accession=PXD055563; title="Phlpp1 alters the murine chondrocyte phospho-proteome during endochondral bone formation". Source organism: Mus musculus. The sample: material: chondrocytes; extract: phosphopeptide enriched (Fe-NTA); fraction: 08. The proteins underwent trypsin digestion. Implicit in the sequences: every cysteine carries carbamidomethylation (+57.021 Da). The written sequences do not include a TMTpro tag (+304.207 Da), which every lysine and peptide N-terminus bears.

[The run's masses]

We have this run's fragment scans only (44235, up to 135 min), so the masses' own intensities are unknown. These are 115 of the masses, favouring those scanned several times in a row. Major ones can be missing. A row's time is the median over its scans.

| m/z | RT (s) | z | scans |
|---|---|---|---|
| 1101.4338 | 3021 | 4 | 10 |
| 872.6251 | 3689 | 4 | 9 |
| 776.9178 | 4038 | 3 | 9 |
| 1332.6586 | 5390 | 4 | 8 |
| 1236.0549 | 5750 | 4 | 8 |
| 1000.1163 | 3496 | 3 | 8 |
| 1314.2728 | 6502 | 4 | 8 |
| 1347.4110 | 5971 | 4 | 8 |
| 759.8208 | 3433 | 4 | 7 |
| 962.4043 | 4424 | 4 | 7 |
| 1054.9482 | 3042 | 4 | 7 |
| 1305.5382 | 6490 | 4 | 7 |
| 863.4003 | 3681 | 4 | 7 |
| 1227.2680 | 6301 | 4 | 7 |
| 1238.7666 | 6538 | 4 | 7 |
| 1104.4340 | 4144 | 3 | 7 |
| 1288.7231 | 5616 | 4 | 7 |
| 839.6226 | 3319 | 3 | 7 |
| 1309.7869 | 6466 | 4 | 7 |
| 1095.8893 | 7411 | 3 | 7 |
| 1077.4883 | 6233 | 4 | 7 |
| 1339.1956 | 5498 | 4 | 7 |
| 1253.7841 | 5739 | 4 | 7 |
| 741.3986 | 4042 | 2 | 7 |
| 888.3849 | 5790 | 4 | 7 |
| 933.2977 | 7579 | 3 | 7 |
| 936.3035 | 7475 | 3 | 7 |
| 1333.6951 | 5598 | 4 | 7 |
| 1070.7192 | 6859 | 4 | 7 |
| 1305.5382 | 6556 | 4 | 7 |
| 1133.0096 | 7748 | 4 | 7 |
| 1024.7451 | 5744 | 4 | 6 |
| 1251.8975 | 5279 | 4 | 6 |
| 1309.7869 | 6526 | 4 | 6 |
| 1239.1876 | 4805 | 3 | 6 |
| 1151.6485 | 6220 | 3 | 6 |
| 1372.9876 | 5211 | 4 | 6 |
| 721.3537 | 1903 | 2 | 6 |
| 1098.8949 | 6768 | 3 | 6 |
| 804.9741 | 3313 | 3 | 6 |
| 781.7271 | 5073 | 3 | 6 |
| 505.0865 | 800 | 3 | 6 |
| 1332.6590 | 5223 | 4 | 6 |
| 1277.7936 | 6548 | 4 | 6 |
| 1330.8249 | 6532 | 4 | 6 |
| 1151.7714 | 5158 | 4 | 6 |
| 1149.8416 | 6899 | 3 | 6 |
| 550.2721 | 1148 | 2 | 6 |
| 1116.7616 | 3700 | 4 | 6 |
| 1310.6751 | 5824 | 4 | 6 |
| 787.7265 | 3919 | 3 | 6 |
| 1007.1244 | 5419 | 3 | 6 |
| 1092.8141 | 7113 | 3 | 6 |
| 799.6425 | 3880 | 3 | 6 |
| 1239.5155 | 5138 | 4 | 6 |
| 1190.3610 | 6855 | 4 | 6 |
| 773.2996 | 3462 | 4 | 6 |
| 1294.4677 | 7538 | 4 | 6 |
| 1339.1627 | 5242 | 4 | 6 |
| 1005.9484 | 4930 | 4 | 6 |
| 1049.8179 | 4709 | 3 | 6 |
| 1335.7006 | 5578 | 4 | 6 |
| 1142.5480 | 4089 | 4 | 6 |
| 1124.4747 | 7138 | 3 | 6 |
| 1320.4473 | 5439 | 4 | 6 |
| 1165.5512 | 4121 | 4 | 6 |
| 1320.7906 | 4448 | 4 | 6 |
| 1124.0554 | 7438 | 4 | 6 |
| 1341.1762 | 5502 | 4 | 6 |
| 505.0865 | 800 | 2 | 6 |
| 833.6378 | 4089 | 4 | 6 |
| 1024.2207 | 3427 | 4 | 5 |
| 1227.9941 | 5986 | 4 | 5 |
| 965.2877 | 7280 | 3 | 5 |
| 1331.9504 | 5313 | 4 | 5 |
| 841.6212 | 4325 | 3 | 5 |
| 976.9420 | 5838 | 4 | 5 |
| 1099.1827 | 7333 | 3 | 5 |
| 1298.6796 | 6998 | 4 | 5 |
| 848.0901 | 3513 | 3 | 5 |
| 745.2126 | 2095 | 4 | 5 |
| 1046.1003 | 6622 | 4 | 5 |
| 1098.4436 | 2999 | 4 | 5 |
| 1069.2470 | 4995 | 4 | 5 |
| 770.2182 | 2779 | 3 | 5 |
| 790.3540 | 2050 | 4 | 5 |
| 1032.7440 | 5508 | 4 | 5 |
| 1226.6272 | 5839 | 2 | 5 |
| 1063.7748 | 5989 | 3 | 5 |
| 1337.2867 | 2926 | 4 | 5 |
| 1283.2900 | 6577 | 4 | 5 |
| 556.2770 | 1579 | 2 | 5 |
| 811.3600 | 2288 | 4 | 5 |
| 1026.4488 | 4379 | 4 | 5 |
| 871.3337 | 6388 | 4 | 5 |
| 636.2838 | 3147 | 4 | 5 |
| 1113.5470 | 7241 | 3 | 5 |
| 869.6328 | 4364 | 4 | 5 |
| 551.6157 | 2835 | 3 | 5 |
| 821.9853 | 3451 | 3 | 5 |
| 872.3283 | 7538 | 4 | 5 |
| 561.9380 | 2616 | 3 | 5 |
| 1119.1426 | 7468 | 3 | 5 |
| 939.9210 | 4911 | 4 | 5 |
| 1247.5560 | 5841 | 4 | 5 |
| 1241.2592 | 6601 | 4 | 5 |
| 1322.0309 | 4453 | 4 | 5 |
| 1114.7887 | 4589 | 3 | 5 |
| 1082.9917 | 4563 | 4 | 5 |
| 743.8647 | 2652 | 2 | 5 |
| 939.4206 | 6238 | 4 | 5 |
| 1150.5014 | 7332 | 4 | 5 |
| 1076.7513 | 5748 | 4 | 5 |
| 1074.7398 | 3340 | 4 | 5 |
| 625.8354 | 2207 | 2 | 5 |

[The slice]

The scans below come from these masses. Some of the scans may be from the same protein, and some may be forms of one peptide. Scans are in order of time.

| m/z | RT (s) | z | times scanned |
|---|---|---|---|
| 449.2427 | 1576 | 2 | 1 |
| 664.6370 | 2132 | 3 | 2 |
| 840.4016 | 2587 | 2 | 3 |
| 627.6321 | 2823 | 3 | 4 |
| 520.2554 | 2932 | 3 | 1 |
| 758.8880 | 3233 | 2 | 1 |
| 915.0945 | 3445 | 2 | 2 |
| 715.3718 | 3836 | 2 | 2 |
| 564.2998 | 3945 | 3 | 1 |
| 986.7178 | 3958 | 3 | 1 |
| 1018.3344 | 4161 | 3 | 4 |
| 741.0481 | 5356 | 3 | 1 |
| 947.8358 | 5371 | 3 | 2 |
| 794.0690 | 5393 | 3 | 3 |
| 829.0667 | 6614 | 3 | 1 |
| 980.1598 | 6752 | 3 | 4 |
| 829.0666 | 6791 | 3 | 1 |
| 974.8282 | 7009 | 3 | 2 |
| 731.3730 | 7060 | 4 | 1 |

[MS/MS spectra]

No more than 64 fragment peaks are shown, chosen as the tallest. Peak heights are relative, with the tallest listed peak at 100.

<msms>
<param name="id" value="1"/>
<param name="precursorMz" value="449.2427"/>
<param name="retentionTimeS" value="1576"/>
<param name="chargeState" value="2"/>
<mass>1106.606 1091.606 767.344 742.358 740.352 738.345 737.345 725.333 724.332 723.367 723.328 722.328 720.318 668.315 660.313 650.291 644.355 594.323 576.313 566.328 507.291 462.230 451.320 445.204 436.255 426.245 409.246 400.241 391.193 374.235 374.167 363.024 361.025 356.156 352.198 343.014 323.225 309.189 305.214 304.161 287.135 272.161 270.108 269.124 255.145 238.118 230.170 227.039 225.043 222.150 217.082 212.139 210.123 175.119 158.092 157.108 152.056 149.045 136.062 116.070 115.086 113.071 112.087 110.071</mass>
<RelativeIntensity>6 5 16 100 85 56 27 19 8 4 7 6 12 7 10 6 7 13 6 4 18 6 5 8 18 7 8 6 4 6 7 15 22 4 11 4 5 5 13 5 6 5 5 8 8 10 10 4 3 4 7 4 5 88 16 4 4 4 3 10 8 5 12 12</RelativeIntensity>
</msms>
Fragment matches: no ion series assigned
Shortlist: none found

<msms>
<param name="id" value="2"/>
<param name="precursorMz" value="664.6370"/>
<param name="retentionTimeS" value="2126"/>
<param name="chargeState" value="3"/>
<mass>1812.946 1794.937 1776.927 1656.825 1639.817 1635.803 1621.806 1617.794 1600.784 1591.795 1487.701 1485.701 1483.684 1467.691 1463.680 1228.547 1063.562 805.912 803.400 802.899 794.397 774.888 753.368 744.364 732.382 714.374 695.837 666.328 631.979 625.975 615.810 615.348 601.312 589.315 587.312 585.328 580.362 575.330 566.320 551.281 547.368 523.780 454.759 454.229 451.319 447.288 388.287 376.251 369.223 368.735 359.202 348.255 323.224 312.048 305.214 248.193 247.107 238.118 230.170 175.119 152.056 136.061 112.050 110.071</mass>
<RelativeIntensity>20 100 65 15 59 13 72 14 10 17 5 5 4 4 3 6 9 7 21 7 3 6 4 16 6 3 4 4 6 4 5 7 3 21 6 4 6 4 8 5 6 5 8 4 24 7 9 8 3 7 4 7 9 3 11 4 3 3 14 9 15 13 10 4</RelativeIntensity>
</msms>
Fragment matches:
451.319 y1 +K
580.362 y2 +E
368.735 y3++ +R
454.759 y5++ +GD
376.251 b1 +A
447.288 b2 +A
732.382 b5-H3PO4
348.255 a1
631.979 precursor-H3PO4+++
305.214 intact tag
Shortlist:
1) AASS[+79.9663]ESS[+79.9663]GDREK (long shot, 25%)
2) AASS[+79.9663]ES[+79.9663]SGDREK (long shot, 20%)
3) AAS[+79.9663]SES[+79.9663]SGDREK (long shot, 20%)
4) AAS[+79.9663]SESS[+79.9663]GDREK (long shot, 15%)

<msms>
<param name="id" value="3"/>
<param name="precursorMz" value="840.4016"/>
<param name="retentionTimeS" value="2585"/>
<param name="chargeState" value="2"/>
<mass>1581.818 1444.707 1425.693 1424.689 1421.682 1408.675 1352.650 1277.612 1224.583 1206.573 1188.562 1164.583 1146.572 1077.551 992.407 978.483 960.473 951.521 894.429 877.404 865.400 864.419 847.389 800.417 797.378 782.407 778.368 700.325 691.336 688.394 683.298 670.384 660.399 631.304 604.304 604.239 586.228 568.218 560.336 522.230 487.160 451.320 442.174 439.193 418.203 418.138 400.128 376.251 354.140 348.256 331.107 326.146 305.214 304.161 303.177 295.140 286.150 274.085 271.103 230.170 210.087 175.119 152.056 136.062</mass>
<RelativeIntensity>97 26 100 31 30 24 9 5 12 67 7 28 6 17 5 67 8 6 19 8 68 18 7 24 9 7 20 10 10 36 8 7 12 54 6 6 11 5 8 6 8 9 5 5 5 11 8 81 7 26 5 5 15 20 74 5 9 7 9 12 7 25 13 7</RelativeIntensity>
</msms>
Fragment matches:
175.119 y1 +R
304.161 y2 +E
631.304 y5 +PTE
992.407 y8 +PPS[+79.9663]
376.251 b1 +A
560.336 b3 +PS
688.394 b4 +Q
286.150 y2-H2O
700.325 y6-H3PO4
797.378 y7-H3PO4
894.429 y8-H3PO4
1206.573 y11-H3PO4
670.384 b4-H2O
951.521 b7-H3PO4
348.256 a1
660.399 a4
305.214 intact tag
Shortlist:
1) APSQPPS[+79.9663]PTEER (near certain, 99%)

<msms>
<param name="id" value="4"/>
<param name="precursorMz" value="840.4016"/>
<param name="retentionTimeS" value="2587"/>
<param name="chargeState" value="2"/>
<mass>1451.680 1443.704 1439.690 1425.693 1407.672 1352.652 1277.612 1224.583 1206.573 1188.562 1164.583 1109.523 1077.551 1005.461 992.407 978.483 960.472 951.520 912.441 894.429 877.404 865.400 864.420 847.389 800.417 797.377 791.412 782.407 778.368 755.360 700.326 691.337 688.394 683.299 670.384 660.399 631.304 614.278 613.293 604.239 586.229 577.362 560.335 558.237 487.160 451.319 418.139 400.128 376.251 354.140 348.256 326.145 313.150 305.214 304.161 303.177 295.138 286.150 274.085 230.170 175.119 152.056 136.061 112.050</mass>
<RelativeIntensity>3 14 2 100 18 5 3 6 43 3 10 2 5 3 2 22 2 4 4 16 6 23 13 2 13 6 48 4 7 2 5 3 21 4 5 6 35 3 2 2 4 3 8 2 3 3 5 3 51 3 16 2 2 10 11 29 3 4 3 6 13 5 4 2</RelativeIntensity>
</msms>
Same precursor as scan 3 and at about the same time. Recurring here: that scan's b1, b3, b4, y1, y2, y5 and y8.
Fragment matches:
175.119 y1 +R
304.161 y2 +E
631.304 y5 +PTE
992.407 y8 +PPS[+79.9663]
376.251 b1 +A
560.335 b3 +PS
688.394 b4 +Q
286.150 y2-H2O
613.293 y5-H2O
614.278 y5-NH3
700.326 y6-H3PO4
797.377 y7-H3PO4
894.429 y8-H3PO4
1109.523 y10-H3PO4
1206.573 y11-H3PO4
670.384 b4-H2O
951.520 b7-H3PO4
348.256 a1
660.399 a4
791.412 precursor-H3PO4++
295.138 internal PSQ-H2O
313.150 internal PSQ
305.214 intact tag
Shortlist:
1) APSQPPS[+79.9663]PTEER (near certain, 99%)

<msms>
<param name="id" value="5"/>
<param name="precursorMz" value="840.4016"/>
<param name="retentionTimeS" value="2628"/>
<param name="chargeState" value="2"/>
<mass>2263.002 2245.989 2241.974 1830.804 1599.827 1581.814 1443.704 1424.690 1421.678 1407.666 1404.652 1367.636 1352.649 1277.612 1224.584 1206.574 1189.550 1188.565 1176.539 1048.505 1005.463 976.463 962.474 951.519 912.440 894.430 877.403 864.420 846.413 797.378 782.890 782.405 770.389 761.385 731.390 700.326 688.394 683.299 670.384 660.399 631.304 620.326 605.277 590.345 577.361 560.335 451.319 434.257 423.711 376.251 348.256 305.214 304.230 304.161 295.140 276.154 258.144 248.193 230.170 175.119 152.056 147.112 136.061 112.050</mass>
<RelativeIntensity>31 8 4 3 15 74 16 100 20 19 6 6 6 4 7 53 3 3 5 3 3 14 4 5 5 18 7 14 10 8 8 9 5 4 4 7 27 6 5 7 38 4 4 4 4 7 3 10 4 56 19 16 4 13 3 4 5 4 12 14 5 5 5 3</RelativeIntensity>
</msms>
Same precursor as scan 3. The peaks in common include scan 3's b1, b3, b4, y1, y2 and y5.
Fragment matches:
175.119 y1 +R
304.161 y2 +E
631.304 y5 +PTE
376.251 b1 +A
560.335 b3 +PS
688.394 b4 +Q
700.326 y6-H3PO4
797.378 y7-H3PO4
894.430 y8-H3PO4
1206.574 y11-H3PO4
670.384 b4-H2O
951.519 b7-H3PO4
348.256 a1
660.399 a4
305.214 intact tag
Shortlist:
1) APSQPPS[+79.9663]PTEER (near certain, 99%)

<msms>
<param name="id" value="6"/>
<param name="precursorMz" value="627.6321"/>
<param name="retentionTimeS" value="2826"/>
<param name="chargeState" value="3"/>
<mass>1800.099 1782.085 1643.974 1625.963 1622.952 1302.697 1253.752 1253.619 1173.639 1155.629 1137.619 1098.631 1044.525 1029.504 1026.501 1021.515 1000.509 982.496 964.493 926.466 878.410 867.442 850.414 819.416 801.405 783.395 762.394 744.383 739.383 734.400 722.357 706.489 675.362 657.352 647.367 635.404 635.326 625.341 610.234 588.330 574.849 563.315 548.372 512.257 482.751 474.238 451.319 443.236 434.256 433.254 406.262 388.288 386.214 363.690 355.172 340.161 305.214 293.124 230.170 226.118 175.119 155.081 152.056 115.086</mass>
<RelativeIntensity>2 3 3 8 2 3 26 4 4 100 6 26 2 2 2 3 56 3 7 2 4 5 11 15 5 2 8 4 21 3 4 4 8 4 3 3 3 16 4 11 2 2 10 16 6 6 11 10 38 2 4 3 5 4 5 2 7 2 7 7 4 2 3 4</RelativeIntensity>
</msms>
Fragment matches:
175.119 y1 +R
386.214 y4 +PGG
443.236 y5 +G
610.234 y6 +S[+79.9663]
434.256 b1 +E
588.330 b3 +PG
675.362 b4 +S
762.394 b5 +S
819.416 b6 +G
1044.525 b8 +PQ
512.257 y6-H3PO4
625.341 y7-H3PO4
739.383 y8-H3PO4
867.442 y9-H3PO4
964.493 y10-H3PO4
482.751 y10-H3PO4++
1021.515 y11-H3PO4
657.352 b4-H2O
744.383 b5-H2O
801.405 b6-H2O
406.262 a1
647.367 a4
734.400 a5
340.161 internal PQN
305.214 intact tag
Shortlist:
1) EPGSSGPQNLS[+79.9663]GPGGR (near certain, 99%)

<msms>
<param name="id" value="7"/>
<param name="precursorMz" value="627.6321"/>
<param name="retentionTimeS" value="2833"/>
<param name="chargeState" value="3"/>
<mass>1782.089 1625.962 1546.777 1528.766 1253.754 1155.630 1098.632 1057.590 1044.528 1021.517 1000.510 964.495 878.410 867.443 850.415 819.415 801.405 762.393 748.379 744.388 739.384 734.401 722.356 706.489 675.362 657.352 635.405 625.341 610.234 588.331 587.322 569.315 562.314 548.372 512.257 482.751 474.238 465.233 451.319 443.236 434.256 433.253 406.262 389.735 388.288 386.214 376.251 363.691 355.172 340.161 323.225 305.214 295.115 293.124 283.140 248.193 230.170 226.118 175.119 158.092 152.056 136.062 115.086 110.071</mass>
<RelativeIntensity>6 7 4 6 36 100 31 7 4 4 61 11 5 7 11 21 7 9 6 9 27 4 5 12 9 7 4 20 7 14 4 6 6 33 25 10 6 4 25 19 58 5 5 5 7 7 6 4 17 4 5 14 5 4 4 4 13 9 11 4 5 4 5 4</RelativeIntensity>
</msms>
The same precursor as scan 6 and at about the same time. The peaks in common include that scan's b4, b5, b6, b8, y1, y4, y5 and y6.
Fragment matches:
175.119 y1 +R
386.214 y4 +PGG
443.236 y5 +G
610.234 y6 +S[+79.9663]
434.256 b1 +E
588.331 b3 +PG
675.362 b4 +S
762.393 b5 +S
819.415 b6 +G
1044.528 b8 +PQ
158.092 y1-NH3
512.257 y6-H3PO4
625.341 y7-H3PO4
739.384 y8-H3PO4
867.443 y9-H3PO4
964.495 y10-H3PO4
482.751 y10-H3PO4++
1021.517 y11-H3PO4
657.352 b4-H2O
744.388 b5-H2O
801.405 b6-H2O
406.262 a1
734.401 a5
283.140 internal GPQ
340.161 internal PQN
305.214 intact tag
Shortlist:
1) EPGSSGPQNLS[+79.9663]GPGGR (near certain, 99%)

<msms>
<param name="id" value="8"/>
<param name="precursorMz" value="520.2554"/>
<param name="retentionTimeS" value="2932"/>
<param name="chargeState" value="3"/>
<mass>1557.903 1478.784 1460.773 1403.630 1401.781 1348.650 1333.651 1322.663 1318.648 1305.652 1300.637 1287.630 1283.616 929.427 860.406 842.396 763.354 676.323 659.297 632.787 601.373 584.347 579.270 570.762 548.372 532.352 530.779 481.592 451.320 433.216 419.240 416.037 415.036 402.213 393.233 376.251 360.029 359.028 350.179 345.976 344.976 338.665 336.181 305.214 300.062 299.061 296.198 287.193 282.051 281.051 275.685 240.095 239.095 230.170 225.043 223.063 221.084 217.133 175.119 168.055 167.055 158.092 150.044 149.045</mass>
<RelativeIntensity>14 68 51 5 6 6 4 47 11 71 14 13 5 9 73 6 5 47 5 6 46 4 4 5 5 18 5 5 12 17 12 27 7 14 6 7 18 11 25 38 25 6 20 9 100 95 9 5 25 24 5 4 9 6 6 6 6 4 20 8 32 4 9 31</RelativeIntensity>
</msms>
Fragment matches:
175.119 y1 +R
419.240 y3 +PF
579.270 y4 +C
676.323 y5 +P
338.665 y5++
763.354 y6 +S
860.406 y7 +P
376.251 b1 +A
532.352 b2 +R
350.179 b3++ +S[+79.9663]
570.762 b7++
158.092 y1-NH3
402.213 y3-NH3
659.297 y5-NH3
842.396 y7-H2O
929.427 y8-H3PO4
601.373 b3-H3PO4
393.233 b5-H3PO4++
433.216 b5-H2O++
305.214 intact tag
Shortlist:
1) ARS[+79.9663]PSPCPFR (near certain, 99%)

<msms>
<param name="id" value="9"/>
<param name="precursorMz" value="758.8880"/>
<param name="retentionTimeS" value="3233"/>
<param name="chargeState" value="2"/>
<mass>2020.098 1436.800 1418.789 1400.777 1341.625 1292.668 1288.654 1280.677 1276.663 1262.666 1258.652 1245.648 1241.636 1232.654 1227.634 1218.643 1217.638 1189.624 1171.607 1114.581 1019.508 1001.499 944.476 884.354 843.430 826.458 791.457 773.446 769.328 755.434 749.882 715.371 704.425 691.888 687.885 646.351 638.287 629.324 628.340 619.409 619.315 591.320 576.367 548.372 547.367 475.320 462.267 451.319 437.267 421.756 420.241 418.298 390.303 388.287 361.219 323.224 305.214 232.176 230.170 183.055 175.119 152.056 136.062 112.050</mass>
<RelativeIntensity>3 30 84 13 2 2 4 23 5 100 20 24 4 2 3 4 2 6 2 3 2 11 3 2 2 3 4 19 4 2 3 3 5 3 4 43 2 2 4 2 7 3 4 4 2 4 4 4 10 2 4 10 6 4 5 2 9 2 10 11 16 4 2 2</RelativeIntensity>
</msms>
Fragment matches:
175.119 y1 +R
361.219 y3 +SV
462.267 y4 +T
646.351 y6 +PS
418.298 b1 +L
475.320 b2 +G
576.367 b3 +T
704.425 b4 +Q
628.340 y6-H2O
629.324 y6-NH3
715.371 y7-H3PO4
843.430 y8-H3PO4
944.476 y9-H3PO4
1001.499 y10-H3PO4
773.446 b5-H3PO4
390.303 a1
548.372 a3
749.882 precursor-H2O++
305.214 intact tag
Shortlist:
1) LGTQS[+79.9663]PSTSVR (near certain, 99%)

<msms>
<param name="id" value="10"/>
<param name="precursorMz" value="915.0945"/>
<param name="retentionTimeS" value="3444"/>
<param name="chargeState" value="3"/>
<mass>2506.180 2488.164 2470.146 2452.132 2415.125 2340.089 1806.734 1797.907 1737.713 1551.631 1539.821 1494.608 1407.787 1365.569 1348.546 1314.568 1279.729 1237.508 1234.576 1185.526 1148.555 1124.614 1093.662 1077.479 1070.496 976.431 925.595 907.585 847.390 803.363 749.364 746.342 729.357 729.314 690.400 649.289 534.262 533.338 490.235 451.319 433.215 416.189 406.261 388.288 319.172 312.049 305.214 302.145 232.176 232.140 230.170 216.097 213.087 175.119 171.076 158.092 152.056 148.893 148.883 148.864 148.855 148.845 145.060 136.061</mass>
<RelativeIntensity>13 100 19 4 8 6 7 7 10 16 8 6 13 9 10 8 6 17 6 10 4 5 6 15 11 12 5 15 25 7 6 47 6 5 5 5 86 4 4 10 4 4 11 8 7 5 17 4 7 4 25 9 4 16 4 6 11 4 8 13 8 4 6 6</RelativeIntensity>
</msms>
Fragment matches:
175.119 y1 +R
232.140 y2 +G
319.172 y3 +S
433.215 y4 +N
534.262 y5 +T
649.289 y6 +D
746.342 y7 +P
847.390 y8 +T
976.431 y9 +E
1077.479 y10 +T
1237.508 y11 +C
1365.569 y12 +Q
1494.608 y13 +E
1551.631 y14 +G
1737.713 y15 +W
406.261 b1 +T
158.092 y1-NH3
302.145 y3-NH3
416.189 y4-NH3
729.314 y7-NH3
1348.546 y12-NH3
1806.734 y16-H3PO4
907.585 b3-H3PO4
1093.662 b4-H3PO4
1279.729 b6-H3PO4
1407.787 b7-H3PO4
1797.907 b10-H3PO4
145.060 internal SG
213.087 internal PD
216.097 internal TN
305.214 intact tag
Shortlist:
1) TKS[+79.9663]WGEQCTETPDTNSGR at M+1 (near certain, 98%)

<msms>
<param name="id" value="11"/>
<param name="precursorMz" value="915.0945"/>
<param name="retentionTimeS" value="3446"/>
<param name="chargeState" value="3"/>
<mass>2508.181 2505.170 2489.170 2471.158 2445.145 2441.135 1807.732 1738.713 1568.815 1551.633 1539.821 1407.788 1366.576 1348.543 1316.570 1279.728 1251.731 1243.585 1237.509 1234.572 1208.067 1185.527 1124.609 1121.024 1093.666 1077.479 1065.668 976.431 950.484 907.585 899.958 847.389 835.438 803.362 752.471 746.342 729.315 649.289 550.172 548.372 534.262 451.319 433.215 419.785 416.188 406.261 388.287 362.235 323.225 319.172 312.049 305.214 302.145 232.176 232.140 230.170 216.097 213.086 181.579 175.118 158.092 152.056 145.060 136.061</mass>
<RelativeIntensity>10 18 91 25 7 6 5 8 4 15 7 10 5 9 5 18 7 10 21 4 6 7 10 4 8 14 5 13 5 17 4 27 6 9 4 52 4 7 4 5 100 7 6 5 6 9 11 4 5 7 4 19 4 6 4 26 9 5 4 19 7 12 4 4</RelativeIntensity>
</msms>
Fragment matches:
175.118 y1 +R
232.140 y2 +G
319.172 y3 +S
433.215 y4 +N
534.262 y5 +T
649.289 y6 +D
746.342 y7 +P
847.389 y8 +T
976.431 y9 +E
1077.479 y10 +T
1237.509 y11 +C
1551.633 y14 +GEQ
406.261 b1 +T
419.785 b2++ +K
158.092 y1-NH3
302.145 y3-NH3
416.188 y4-NH3
729.315 y7-NH3
1348.543 y12-NH3
907.585 b3-H3PO4
1093.666 b4-H3PO4
1279.728 b6-H3PO4
1407.788 b7-H3PO4
145.060 internal SG
213.086 internal PD
216.097 internal TN
305.214 intact tag
Shortlist:
1) TKS[+79.9663]WGEQCTETPDTNSGR at M+1 (near certain, 99%)

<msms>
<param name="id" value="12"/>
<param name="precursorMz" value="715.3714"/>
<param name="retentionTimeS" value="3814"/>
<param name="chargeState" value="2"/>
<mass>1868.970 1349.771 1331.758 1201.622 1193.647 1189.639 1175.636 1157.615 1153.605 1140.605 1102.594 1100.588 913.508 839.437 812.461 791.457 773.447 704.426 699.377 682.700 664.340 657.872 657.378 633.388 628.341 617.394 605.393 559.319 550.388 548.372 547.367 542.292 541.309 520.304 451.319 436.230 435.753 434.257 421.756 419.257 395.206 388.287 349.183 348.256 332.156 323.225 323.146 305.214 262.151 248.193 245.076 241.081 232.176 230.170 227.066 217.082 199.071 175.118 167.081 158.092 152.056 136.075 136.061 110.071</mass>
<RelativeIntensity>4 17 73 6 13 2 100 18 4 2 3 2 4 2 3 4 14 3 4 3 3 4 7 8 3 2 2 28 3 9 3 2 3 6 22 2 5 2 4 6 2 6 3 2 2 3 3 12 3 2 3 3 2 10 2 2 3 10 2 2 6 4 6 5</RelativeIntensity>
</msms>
Fragment matches:
175.118 y1 +R
262.151 y2 +S
349.183 y3 +S
559.319 y5 +PL
419.257 b1 +N
520.304 b2 +T
633.388 b3 +L
704.426 b4 +A
158.092 y1-NH3
332.156 y3-NH3
541.309 y5-H2O
542.292 y5-NH3
628.341 y6-H3PO4
699.377 y7-H3PO4
812.461 y8-H3PO4
913.508 y9-H3PO4
773.447 b5-H3PO4
605.393 a3
305.214 intact tag
Shortlist:
1) NTLAS[+79.9663]PLSSR (near certain, 99%)

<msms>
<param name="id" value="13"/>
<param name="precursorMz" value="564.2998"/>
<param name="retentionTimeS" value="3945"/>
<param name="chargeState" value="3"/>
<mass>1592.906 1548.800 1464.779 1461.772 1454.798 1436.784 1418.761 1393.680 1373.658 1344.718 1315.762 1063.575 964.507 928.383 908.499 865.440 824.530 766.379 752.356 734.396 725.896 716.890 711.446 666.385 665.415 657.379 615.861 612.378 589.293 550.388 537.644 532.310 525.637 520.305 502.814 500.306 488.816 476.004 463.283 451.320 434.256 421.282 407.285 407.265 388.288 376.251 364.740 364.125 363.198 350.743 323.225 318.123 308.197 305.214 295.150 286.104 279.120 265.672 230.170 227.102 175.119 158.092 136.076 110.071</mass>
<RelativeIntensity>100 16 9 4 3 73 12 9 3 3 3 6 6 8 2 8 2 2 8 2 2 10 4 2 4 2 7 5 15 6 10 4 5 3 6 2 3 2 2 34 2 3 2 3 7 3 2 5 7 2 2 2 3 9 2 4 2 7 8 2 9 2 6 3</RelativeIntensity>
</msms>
Fragment matches:
175.119 y1 +R
363.198 y3 +TS
589.293 y5 +PE
295.150 y5++
752.356 y6 +Y
865.440 y7 +L
964.507 y8 +V
1063.575 y9 +V
158.092 y1-NH3
265.672 b2-H3PO4++
364.740 b4-H3PO4++
421.282 b5-H3PO4++
502.814 b6-H3PO4++
615.861 b8-H3PO4++
666.385 b9-H3PO4++
136.076 imm Y
305.214 intact tag
Shortlist:
1) S[+79.9663]RVVLYPETSR (near certain, 99%)

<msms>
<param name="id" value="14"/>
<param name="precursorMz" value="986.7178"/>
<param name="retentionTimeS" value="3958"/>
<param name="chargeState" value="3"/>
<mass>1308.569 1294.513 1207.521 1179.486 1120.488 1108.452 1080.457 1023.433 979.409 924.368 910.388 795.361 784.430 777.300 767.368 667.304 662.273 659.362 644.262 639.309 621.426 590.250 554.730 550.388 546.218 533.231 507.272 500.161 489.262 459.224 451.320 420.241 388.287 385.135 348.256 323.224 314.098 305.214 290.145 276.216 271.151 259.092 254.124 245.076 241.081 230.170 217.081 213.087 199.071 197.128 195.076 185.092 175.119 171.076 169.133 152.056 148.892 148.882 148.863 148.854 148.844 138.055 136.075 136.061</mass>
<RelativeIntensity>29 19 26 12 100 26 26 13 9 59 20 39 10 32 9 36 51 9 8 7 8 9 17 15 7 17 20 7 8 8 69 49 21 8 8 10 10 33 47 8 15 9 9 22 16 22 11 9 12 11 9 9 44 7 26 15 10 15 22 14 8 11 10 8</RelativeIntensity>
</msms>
Fragment matches:
175.119 y1 +R
290.145 y2 +D
533.231 y4 +QD
662.273 y5 +E
777.300 y6 +D
924.368 y7 +F
1023.433 y8 +V
1120.488 y9 +P
1207.521 y10 +S
1308.569 y11 +T
420.241 b1 +N[+0.9840]
644.262 y5-H2O
489.262 b2-H3PO4
979.409 b6-H3PO4
1108.452 b7-H3PO4
1179.486 b8-H3PO4
1294.513 b9-H3PO4
169.133 internal PV-CO
185.092 internal SP
197.128 internal PV
199.071 internal SE-H2O
217.081 internal SE
241.081 internal EE-H2O
245.076 internal DE
259.092 internal EE
459.224 internal PVFD
305.214 intact tag
Shortlist:
1) N[+0.9840]S[+79.9663]CQDSEADEETSPVFDEQDDR (very likely, 90%)

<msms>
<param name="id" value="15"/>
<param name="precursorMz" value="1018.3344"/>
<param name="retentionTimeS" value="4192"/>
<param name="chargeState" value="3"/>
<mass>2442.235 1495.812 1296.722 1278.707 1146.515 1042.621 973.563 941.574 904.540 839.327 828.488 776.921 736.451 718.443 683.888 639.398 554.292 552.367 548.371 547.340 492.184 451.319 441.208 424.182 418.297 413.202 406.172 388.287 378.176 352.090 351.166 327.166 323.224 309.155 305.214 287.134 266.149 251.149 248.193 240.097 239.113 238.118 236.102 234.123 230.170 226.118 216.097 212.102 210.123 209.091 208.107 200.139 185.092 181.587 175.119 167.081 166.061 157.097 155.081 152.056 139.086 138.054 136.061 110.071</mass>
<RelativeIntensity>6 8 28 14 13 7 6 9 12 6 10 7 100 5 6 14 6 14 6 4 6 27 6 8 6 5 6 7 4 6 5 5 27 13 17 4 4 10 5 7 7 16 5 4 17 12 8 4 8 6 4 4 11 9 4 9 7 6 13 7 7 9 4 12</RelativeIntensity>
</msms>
Fragment matches: no ion series assigned
Shortlist: unknown

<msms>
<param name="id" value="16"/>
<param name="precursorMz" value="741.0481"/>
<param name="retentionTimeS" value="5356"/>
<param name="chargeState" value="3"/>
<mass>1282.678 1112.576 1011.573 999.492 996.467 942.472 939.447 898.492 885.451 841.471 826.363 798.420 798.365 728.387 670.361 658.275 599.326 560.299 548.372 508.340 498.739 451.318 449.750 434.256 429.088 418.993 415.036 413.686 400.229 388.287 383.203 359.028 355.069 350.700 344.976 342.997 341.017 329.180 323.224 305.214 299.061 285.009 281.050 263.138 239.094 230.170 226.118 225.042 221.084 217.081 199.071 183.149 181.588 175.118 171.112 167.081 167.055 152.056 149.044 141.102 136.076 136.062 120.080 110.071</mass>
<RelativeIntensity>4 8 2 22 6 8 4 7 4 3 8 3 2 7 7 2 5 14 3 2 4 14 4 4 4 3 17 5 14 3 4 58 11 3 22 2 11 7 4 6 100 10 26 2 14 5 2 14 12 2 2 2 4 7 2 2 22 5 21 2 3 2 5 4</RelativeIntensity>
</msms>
Fragment matches:
175.118 y1 +R
400.229 y4 +PGA
599.326 y6 +AQ
670.361 y7 +A
798.420 y8 +Q
885.451 y9 +S
942.472 y10 +G
999.492 y11 +G
1112.576 y12 +L
1282.678 y14 +GL
434.256 b1 +E
658.275 b3 +GS[+79.9663]
826.363 b5 +PA
939.447 b6 +L
996.467 b7 +G
383.203 y4-NH3
560.299 b3-H3PO4
728.387 b5-H3PO4
841.471 b6-H3PO4
898.492 b7-H3PO4
1011.573 b8-H3PO4
798.365 a5
226.118 internal PGA
305.214 intact tag
Shortlist:
1) EGS[+79.9663]PALGLLGGSQAAQPGAR (near certain, 99%)

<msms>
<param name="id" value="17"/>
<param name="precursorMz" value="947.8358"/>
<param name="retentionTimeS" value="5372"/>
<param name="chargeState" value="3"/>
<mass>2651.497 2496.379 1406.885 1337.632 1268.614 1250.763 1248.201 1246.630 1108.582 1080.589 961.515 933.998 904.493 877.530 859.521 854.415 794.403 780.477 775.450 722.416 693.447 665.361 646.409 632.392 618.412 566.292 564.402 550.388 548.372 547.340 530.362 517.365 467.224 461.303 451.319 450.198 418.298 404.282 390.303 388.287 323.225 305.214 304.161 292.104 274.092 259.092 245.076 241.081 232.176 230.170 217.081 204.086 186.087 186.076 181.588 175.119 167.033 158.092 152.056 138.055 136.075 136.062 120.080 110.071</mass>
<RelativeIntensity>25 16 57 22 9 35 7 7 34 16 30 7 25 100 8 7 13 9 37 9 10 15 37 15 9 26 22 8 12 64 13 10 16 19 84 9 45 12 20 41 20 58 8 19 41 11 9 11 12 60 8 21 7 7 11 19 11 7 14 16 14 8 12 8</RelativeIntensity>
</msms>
Fragment matches:
451.319 y1 +K
564.402 y2 +I
693.447 y3 +E
780.477 y4 +S
877.530 y5 +P
1406.885 y7 +PK
418.298 b1 +I
547.340 b2 +E
646.409 b3 +V
775.450 b4 +E
904.493 b5 +E
961.515 b6 +G
1108.582 b7 +F
1268.614 b8 +C
859.521 y5-H2O
1337.632 b9-H3PO4
933.998 b11-H3PO4++
390.303 a1
618.412 a3
1080.589 a7
217.081 internal SE
241.081 internal EE-H2O
259.092 internal EE
530.362 internal PK
120.080 imm F
305.214 intact tag
Shortlist:
1) IEVEEGFCS[+79.9663]PKPSEIK (near certain, 99%)

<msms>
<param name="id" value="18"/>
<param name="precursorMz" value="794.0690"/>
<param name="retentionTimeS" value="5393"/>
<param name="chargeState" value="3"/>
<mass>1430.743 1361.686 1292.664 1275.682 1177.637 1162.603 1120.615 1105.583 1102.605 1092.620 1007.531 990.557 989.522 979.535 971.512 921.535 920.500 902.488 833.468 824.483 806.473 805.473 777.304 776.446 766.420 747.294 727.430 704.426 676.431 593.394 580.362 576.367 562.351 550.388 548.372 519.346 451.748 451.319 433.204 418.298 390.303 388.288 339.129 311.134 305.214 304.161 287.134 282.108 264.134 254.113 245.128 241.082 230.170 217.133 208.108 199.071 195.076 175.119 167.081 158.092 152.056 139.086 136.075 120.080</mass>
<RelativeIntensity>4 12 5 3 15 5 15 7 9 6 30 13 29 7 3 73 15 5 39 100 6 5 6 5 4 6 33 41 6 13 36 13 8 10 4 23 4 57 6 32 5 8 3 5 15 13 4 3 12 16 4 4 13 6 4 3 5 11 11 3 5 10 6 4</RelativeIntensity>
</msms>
Fragment matches:
451.319 y1 +K
580.362 y2 +E
727.430 y3 +F
824.483 y4 +P
921.535 y5 +P
418.298 b1 +L
519.346 b2 +T
576.367 b3 +G
704.426 b4 +Q
833.468 b5 +E
920.500 b6 +S
1007.531 b7 +S
1120.615 b8 +L
1177.637 b9 +G
1292.664 b10 +D
562.351 y2-H2O
806.473 y4-H2O
990.557 y6-H3PO4
1105.583 y7-H3PO4
1162.603 y8-H3PO4
1275.682 y9-H3PO4
902.488 b6-H2O
989.522 b7-H2O
1102.605 b8-H2O
1361.686 b11-H3PO4
390.303 a1
548.372 a3
676.431 a4
805.473 a5
979.535 a7
1092.620 a8
217.133 internal PF-CO
245.128 internal PF
287.134 internal TGQ
120.080 imm F
305.214 intact tag
Shortlist:
1) LTGQESSLGDS[+79.9663]PPFEK (near certain, 99%)

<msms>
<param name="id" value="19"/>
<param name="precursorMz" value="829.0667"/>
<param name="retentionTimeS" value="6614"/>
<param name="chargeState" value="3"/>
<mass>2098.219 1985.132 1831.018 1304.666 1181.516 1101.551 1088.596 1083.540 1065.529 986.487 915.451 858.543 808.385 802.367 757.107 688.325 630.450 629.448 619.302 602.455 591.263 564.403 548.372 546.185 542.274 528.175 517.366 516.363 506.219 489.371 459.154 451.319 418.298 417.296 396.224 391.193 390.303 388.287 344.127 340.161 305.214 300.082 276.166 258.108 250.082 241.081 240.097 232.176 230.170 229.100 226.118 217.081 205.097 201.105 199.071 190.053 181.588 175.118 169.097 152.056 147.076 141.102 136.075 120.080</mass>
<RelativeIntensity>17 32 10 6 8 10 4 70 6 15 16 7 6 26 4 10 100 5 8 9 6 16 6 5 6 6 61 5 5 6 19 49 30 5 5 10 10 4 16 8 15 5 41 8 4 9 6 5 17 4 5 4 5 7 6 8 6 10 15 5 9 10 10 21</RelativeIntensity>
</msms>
Fragment matches:
175.118 y1 +R
276.166 y2 +T
391.193 y3 +D
506.219 y4 +D
619.302 y5 +L
1181.516 y10
591.263 y10++
418.298 b1 +L
517.366 b2 +V
630.450 b3 +L
858.543 b5 +PM
1088.596 b7 +DD
1304.666 b9 +SE
688.325 y6-H3PO4
802.367 y7-H3PO4
915.451 y8-H3PO4
986.487 y9-H3PO4
1083.540 y10-H3PO4
542.274 y10-H3PO4++
390.303 a1
489.371 a2
602.455 a3
141.102 internal PA-CO
169.097 internal PA
199.071 internal SE-H2O
201.105 internal PM-CO
217.081 internal SE
229.100 internal PM
344.127 internal PMD
396.224 internal PALN
459.154 internal PMDD
546.185 internal PMDDS
305.214 intact tag
Shortlist:
1) LVLPMDDSEPALNS[+79.9663]LDDTR (near certain, 99%)

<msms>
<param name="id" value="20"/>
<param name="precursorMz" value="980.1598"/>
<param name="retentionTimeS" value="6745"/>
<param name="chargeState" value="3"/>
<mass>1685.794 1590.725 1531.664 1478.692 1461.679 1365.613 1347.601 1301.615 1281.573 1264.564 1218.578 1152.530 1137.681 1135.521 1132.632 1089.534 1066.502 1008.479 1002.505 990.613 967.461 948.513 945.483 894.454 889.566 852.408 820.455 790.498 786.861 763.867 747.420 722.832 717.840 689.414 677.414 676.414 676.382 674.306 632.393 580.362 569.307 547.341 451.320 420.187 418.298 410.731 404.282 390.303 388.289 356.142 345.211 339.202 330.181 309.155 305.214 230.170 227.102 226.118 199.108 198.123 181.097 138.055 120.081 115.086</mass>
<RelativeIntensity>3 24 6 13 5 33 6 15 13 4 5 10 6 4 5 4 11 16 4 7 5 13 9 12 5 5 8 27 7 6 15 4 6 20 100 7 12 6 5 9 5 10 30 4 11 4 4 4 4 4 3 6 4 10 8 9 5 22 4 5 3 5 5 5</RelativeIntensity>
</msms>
Fragment matches:
451.320 y1 +K
580.362 y2 +E
677.414 y3 +P
790.498 y4 +L
889.566 y5 +V
990.613 y6 +T
1137.681 y7 +F
418.298 b1 +I
547.341 b2 +E
676.382 b3 +E
747.420 b4 +A
894.454 b5 +M[+15.9949]
1066.502 b7 +DG
945.483 b6-CH4SO
1002.505 b7-CH4SO
1135.521 b8-H3PO4
1264.564 b9-H3PO4
1365.613 b10-H3PO4
1590.725 b12-H3PO4
390.303 a1
181.097 internal TP-H2O
198.123 internal PQ-CO
199.108 internal TP
226.118 internal PQ
227.102 internal PE
339.202 internal PQL
120.081 imm F
305.214 intact tag
Shortlist:
1) IEEAM[+15.9949]DGS[+79.9663]ETPQLFTVLPEK (toss-up, 55%)
2) IEEAM[+15.9949]DGSET[+79.9663]PQLFTVLPEK (toss-up, 45%)

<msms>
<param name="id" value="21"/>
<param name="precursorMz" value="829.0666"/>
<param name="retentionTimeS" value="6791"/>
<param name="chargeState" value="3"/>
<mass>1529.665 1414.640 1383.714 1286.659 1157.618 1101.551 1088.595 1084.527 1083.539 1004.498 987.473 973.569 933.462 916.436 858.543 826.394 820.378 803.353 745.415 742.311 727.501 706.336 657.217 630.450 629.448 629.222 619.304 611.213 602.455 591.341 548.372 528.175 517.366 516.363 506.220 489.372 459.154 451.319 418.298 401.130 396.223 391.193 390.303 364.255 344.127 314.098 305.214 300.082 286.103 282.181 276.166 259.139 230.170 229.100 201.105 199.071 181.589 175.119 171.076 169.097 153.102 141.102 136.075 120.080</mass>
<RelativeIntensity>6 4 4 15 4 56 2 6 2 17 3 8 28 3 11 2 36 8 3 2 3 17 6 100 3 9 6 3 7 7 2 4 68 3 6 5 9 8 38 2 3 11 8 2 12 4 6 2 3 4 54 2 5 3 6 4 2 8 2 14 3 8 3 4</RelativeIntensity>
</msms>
Same precursor as scan 19, but 3 min later. A modification may sit on another residue here, which would move the fragments between the two sites. Recurring here: scan 19's b3, b5, b7, y1, y2, y3, y4 and y5.
Fragment matches:
175.119 y1 +R
276.166 y2 +T
391.193 y3 +D
506.220 y4 +D
619.304 y5 +L
706.336 y6 +S
820.378 y7 +N
933.462 y8 +L
1004.498 y9 +A
1101.551 y10 +P
418.298 b1 +L
517.366 b2 +V
630.450 b3 +L
727.501 b4 +P
858.543 b5 +M
973.569 b6 +D
1088.595 b7 +D
259.139 y2-NH3
803.353 y7-NH3
916.436 y8-NH3
987.473 y9-NH3
1083.539 y10-H2O
1084.527 y10-NH3
1414.640 y13-H3PO4
1529.665 y14-H3PO4
1157.618 b8-H3PO4
1286.659 b9-H3PO4
1383.714 b10-H3PO4
390.303 a1
489.372 a2
602.455 a3
141.102 internal PA-CO
169.097 internal PA
201.105 internal PM-CO
229.100 internal PM
282.181 internal PAL
344.127 internal PMD
396.223 internal PALN
459.154 internal PMDD
305.214 intact tag
Shortlist:
1) LVLPMDDS[+79.9663]EPALNSLDDTR (near certain, 99%)

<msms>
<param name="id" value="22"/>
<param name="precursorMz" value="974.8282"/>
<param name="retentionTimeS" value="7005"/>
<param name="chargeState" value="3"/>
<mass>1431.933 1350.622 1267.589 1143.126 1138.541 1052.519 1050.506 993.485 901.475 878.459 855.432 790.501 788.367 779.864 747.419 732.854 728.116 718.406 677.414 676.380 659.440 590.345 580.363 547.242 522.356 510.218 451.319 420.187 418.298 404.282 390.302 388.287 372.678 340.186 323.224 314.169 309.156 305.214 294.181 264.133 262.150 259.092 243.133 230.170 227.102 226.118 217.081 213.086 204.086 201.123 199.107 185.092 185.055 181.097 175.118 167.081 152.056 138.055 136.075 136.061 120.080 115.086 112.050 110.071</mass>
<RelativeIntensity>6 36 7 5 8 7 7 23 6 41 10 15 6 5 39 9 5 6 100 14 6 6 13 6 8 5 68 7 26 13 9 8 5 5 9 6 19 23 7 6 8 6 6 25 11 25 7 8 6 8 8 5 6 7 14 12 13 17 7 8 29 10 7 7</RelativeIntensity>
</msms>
Fragment matches:
451.319 y1 +K
580.363 y2 +E
677.414 y3 +P
790.501 y4 +L
418.298 b1 +I
676.380 b3 +EE
747.419 b4 +A
878.459 b5 +M
993.485 b6 +D
1050.506 b7 +G
390.302 a1
199.107 internal PE-CO
201.123 internal TV
217.081 internal SE
226.118 internal PQ
227.102 internal PE
259.092 internal EE
340.186 internal LPE
120.080 imm F
305.214 intact tag
Shortlist:
1) IEEAMDGSET[+79.9663]PQLFTVLPEK (toss-up, 50%)
2) IEEAMDGSETPQLFT[+79.9663]VLPEK (long shot, 30%)
3) IEEAMDGS[+79.9663]ETPQLFTVLPEK (long shot, 20%)

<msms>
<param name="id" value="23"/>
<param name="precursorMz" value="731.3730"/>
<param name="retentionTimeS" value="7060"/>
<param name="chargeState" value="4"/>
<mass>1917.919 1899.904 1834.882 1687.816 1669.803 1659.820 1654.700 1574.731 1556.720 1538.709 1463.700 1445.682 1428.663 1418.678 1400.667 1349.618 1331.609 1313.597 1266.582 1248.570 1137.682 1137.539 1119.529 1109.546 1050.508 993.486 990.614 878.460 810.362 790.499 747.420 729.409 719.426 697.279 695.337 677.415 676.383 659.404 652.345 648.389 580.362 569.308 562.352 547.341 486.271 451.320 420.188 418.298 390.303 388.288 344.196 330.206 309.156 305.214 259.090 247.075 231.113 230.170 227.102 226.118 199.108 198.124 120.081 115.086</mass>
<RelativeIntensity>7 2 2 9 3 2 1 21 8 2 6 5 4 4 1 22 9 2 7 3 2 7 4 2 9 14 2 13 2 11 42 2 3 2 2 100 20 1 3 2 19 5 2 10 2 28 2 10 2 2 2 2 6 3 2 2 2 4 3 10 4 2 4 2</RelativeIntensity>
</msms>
Fragment matches:
451.320 y1 +K
580.362 y2 +E
677.415 y3 +P
790.499 y4 +L
990.614 y6 +TV
1137.682 y7 +F
418.298 b1 +I
547.341 b2 +E
676.383 b3 +E
747.420 b4 +A
878.460 b5 +M
993.486 b6 +D
1050.508 b7 +G
1137.539 b8 +S
1266.582 b9 +E
562.352 y2-H2O
659.404 y3-H2O
330.206 y3-H2O++
729.409 b4-H2O
1119.529 b8-H2O
1248.570 b9-H2O
1349.618 b10-H3PO4
1574.731 b12-H3PO4
1654.700 b12-H2O
1687.816 b13-H3PO4
1834.882 b14-H3PO4
390.303 a1
648.389 a3
719.426 a4
1109.546 a8
198.124 internal PQ-CO
199.108 internal PE-CO
226.118 internal PQ
227.102 internal PE
247.075 internal MD
259.090 internal EE
486.271 internal PQLF
120.081 imm F
305.214 intact tag
Shortlist:
1) IEEAMDGSET[+79.9663]PQLFTVLPEK (near certain, 98%)

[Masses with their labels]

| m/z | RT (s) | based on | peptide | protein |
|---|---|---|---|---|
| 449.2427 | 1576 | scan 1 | unknown | - |
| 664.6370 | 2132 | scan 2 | AASS[+79.9663]ESS[+79.9663]GDREK (only a guess) | Sf3b2, if the peptide is right |
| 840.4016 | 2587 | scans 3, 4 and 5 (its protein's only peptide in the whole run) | APSQPPS[+79.9663]PTEER | Gemin5 (rests on one peptide) |
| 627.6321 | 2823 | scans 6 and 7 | EPGSSGPQNLS[+79.9663]GPGGR | Smg9 |
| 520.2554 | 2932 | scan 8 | ARS[+79.9663]PSPCPFR | Itpkb |
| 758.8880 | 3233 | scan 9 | LGTQS[+79.9663]PSTSVR | Itpkb |
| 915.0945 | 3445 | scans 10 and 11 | TKS[+79.9663]WGEQCTETPDTNSGR at M+1 | Itpkb |
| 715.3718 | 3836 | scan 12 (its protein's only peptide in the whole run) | NTLAS[+79.9663]PLSSR | Rnf168 (rests on one peptide) |
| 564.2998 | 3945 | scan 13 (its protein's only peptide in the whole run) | S[+79.9663]RVVLYPETSR | Tor4a (rests on one peptide) |
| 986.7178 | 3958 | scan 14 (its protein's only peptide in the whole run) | N[+0.9840]S[+79.9663]CQDSEADEETSPVFDEQDDR | Parg (rests on one peptide) |
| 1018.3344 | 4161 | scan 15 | unknown | - |
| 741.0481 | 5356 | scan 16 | EGS[+79.9663]PALGLLGGSQAAQPGAR | Itpkb |
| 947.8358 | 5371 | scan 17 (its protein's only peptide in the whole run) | IEVEEGFCS[+79.9663]PKPSEIK | Med13 (rests on one peptide) |
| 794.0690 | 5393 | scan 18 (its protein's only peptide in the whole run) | LTGQESSLGDS[+79.9663]PPFEK | Parg (rests on one peptide) |
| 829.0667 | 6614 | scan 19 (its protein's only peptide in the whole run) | LVLPMDDSEPALNS[+79.9663]LDDTR | Slc9a6 (rests on one peptide) |
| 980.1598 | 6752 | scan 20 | IEEAM[+15.9949]DGS[+79.9663]ETPQLFTVLPEK (site uncertain) | Sf3b2 |
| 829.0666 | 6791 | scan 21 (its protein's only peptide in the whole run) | LVLPMDDS[+79.9663]EPALNSLDDTR | Slc9a6 (rests on one peptide) |
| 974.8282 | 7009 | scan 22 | IEEAMDGSET[+79.9663]PQLFTVLPEK (site uncertain) | Sf3b2 |
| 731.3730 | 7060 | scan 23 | IEEAMDGSET[+79.9663]PQLFTVLPEK | Sf3b2 |

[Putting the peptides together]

- Scans 8, 9, 10, 11 and 16: 4 peptides of Kinase (Itpkb, B2RXC2). These scans cover residues 177-186, 207-224, 251-261 and 437-456 of its 942 residues.
- Scans 14 and 18: 2 peptides of Poly(ADP-ribose) glycohydrolase (Parg, O88622). These scans cover residues 276-291 and 306-327 of its 969 residues.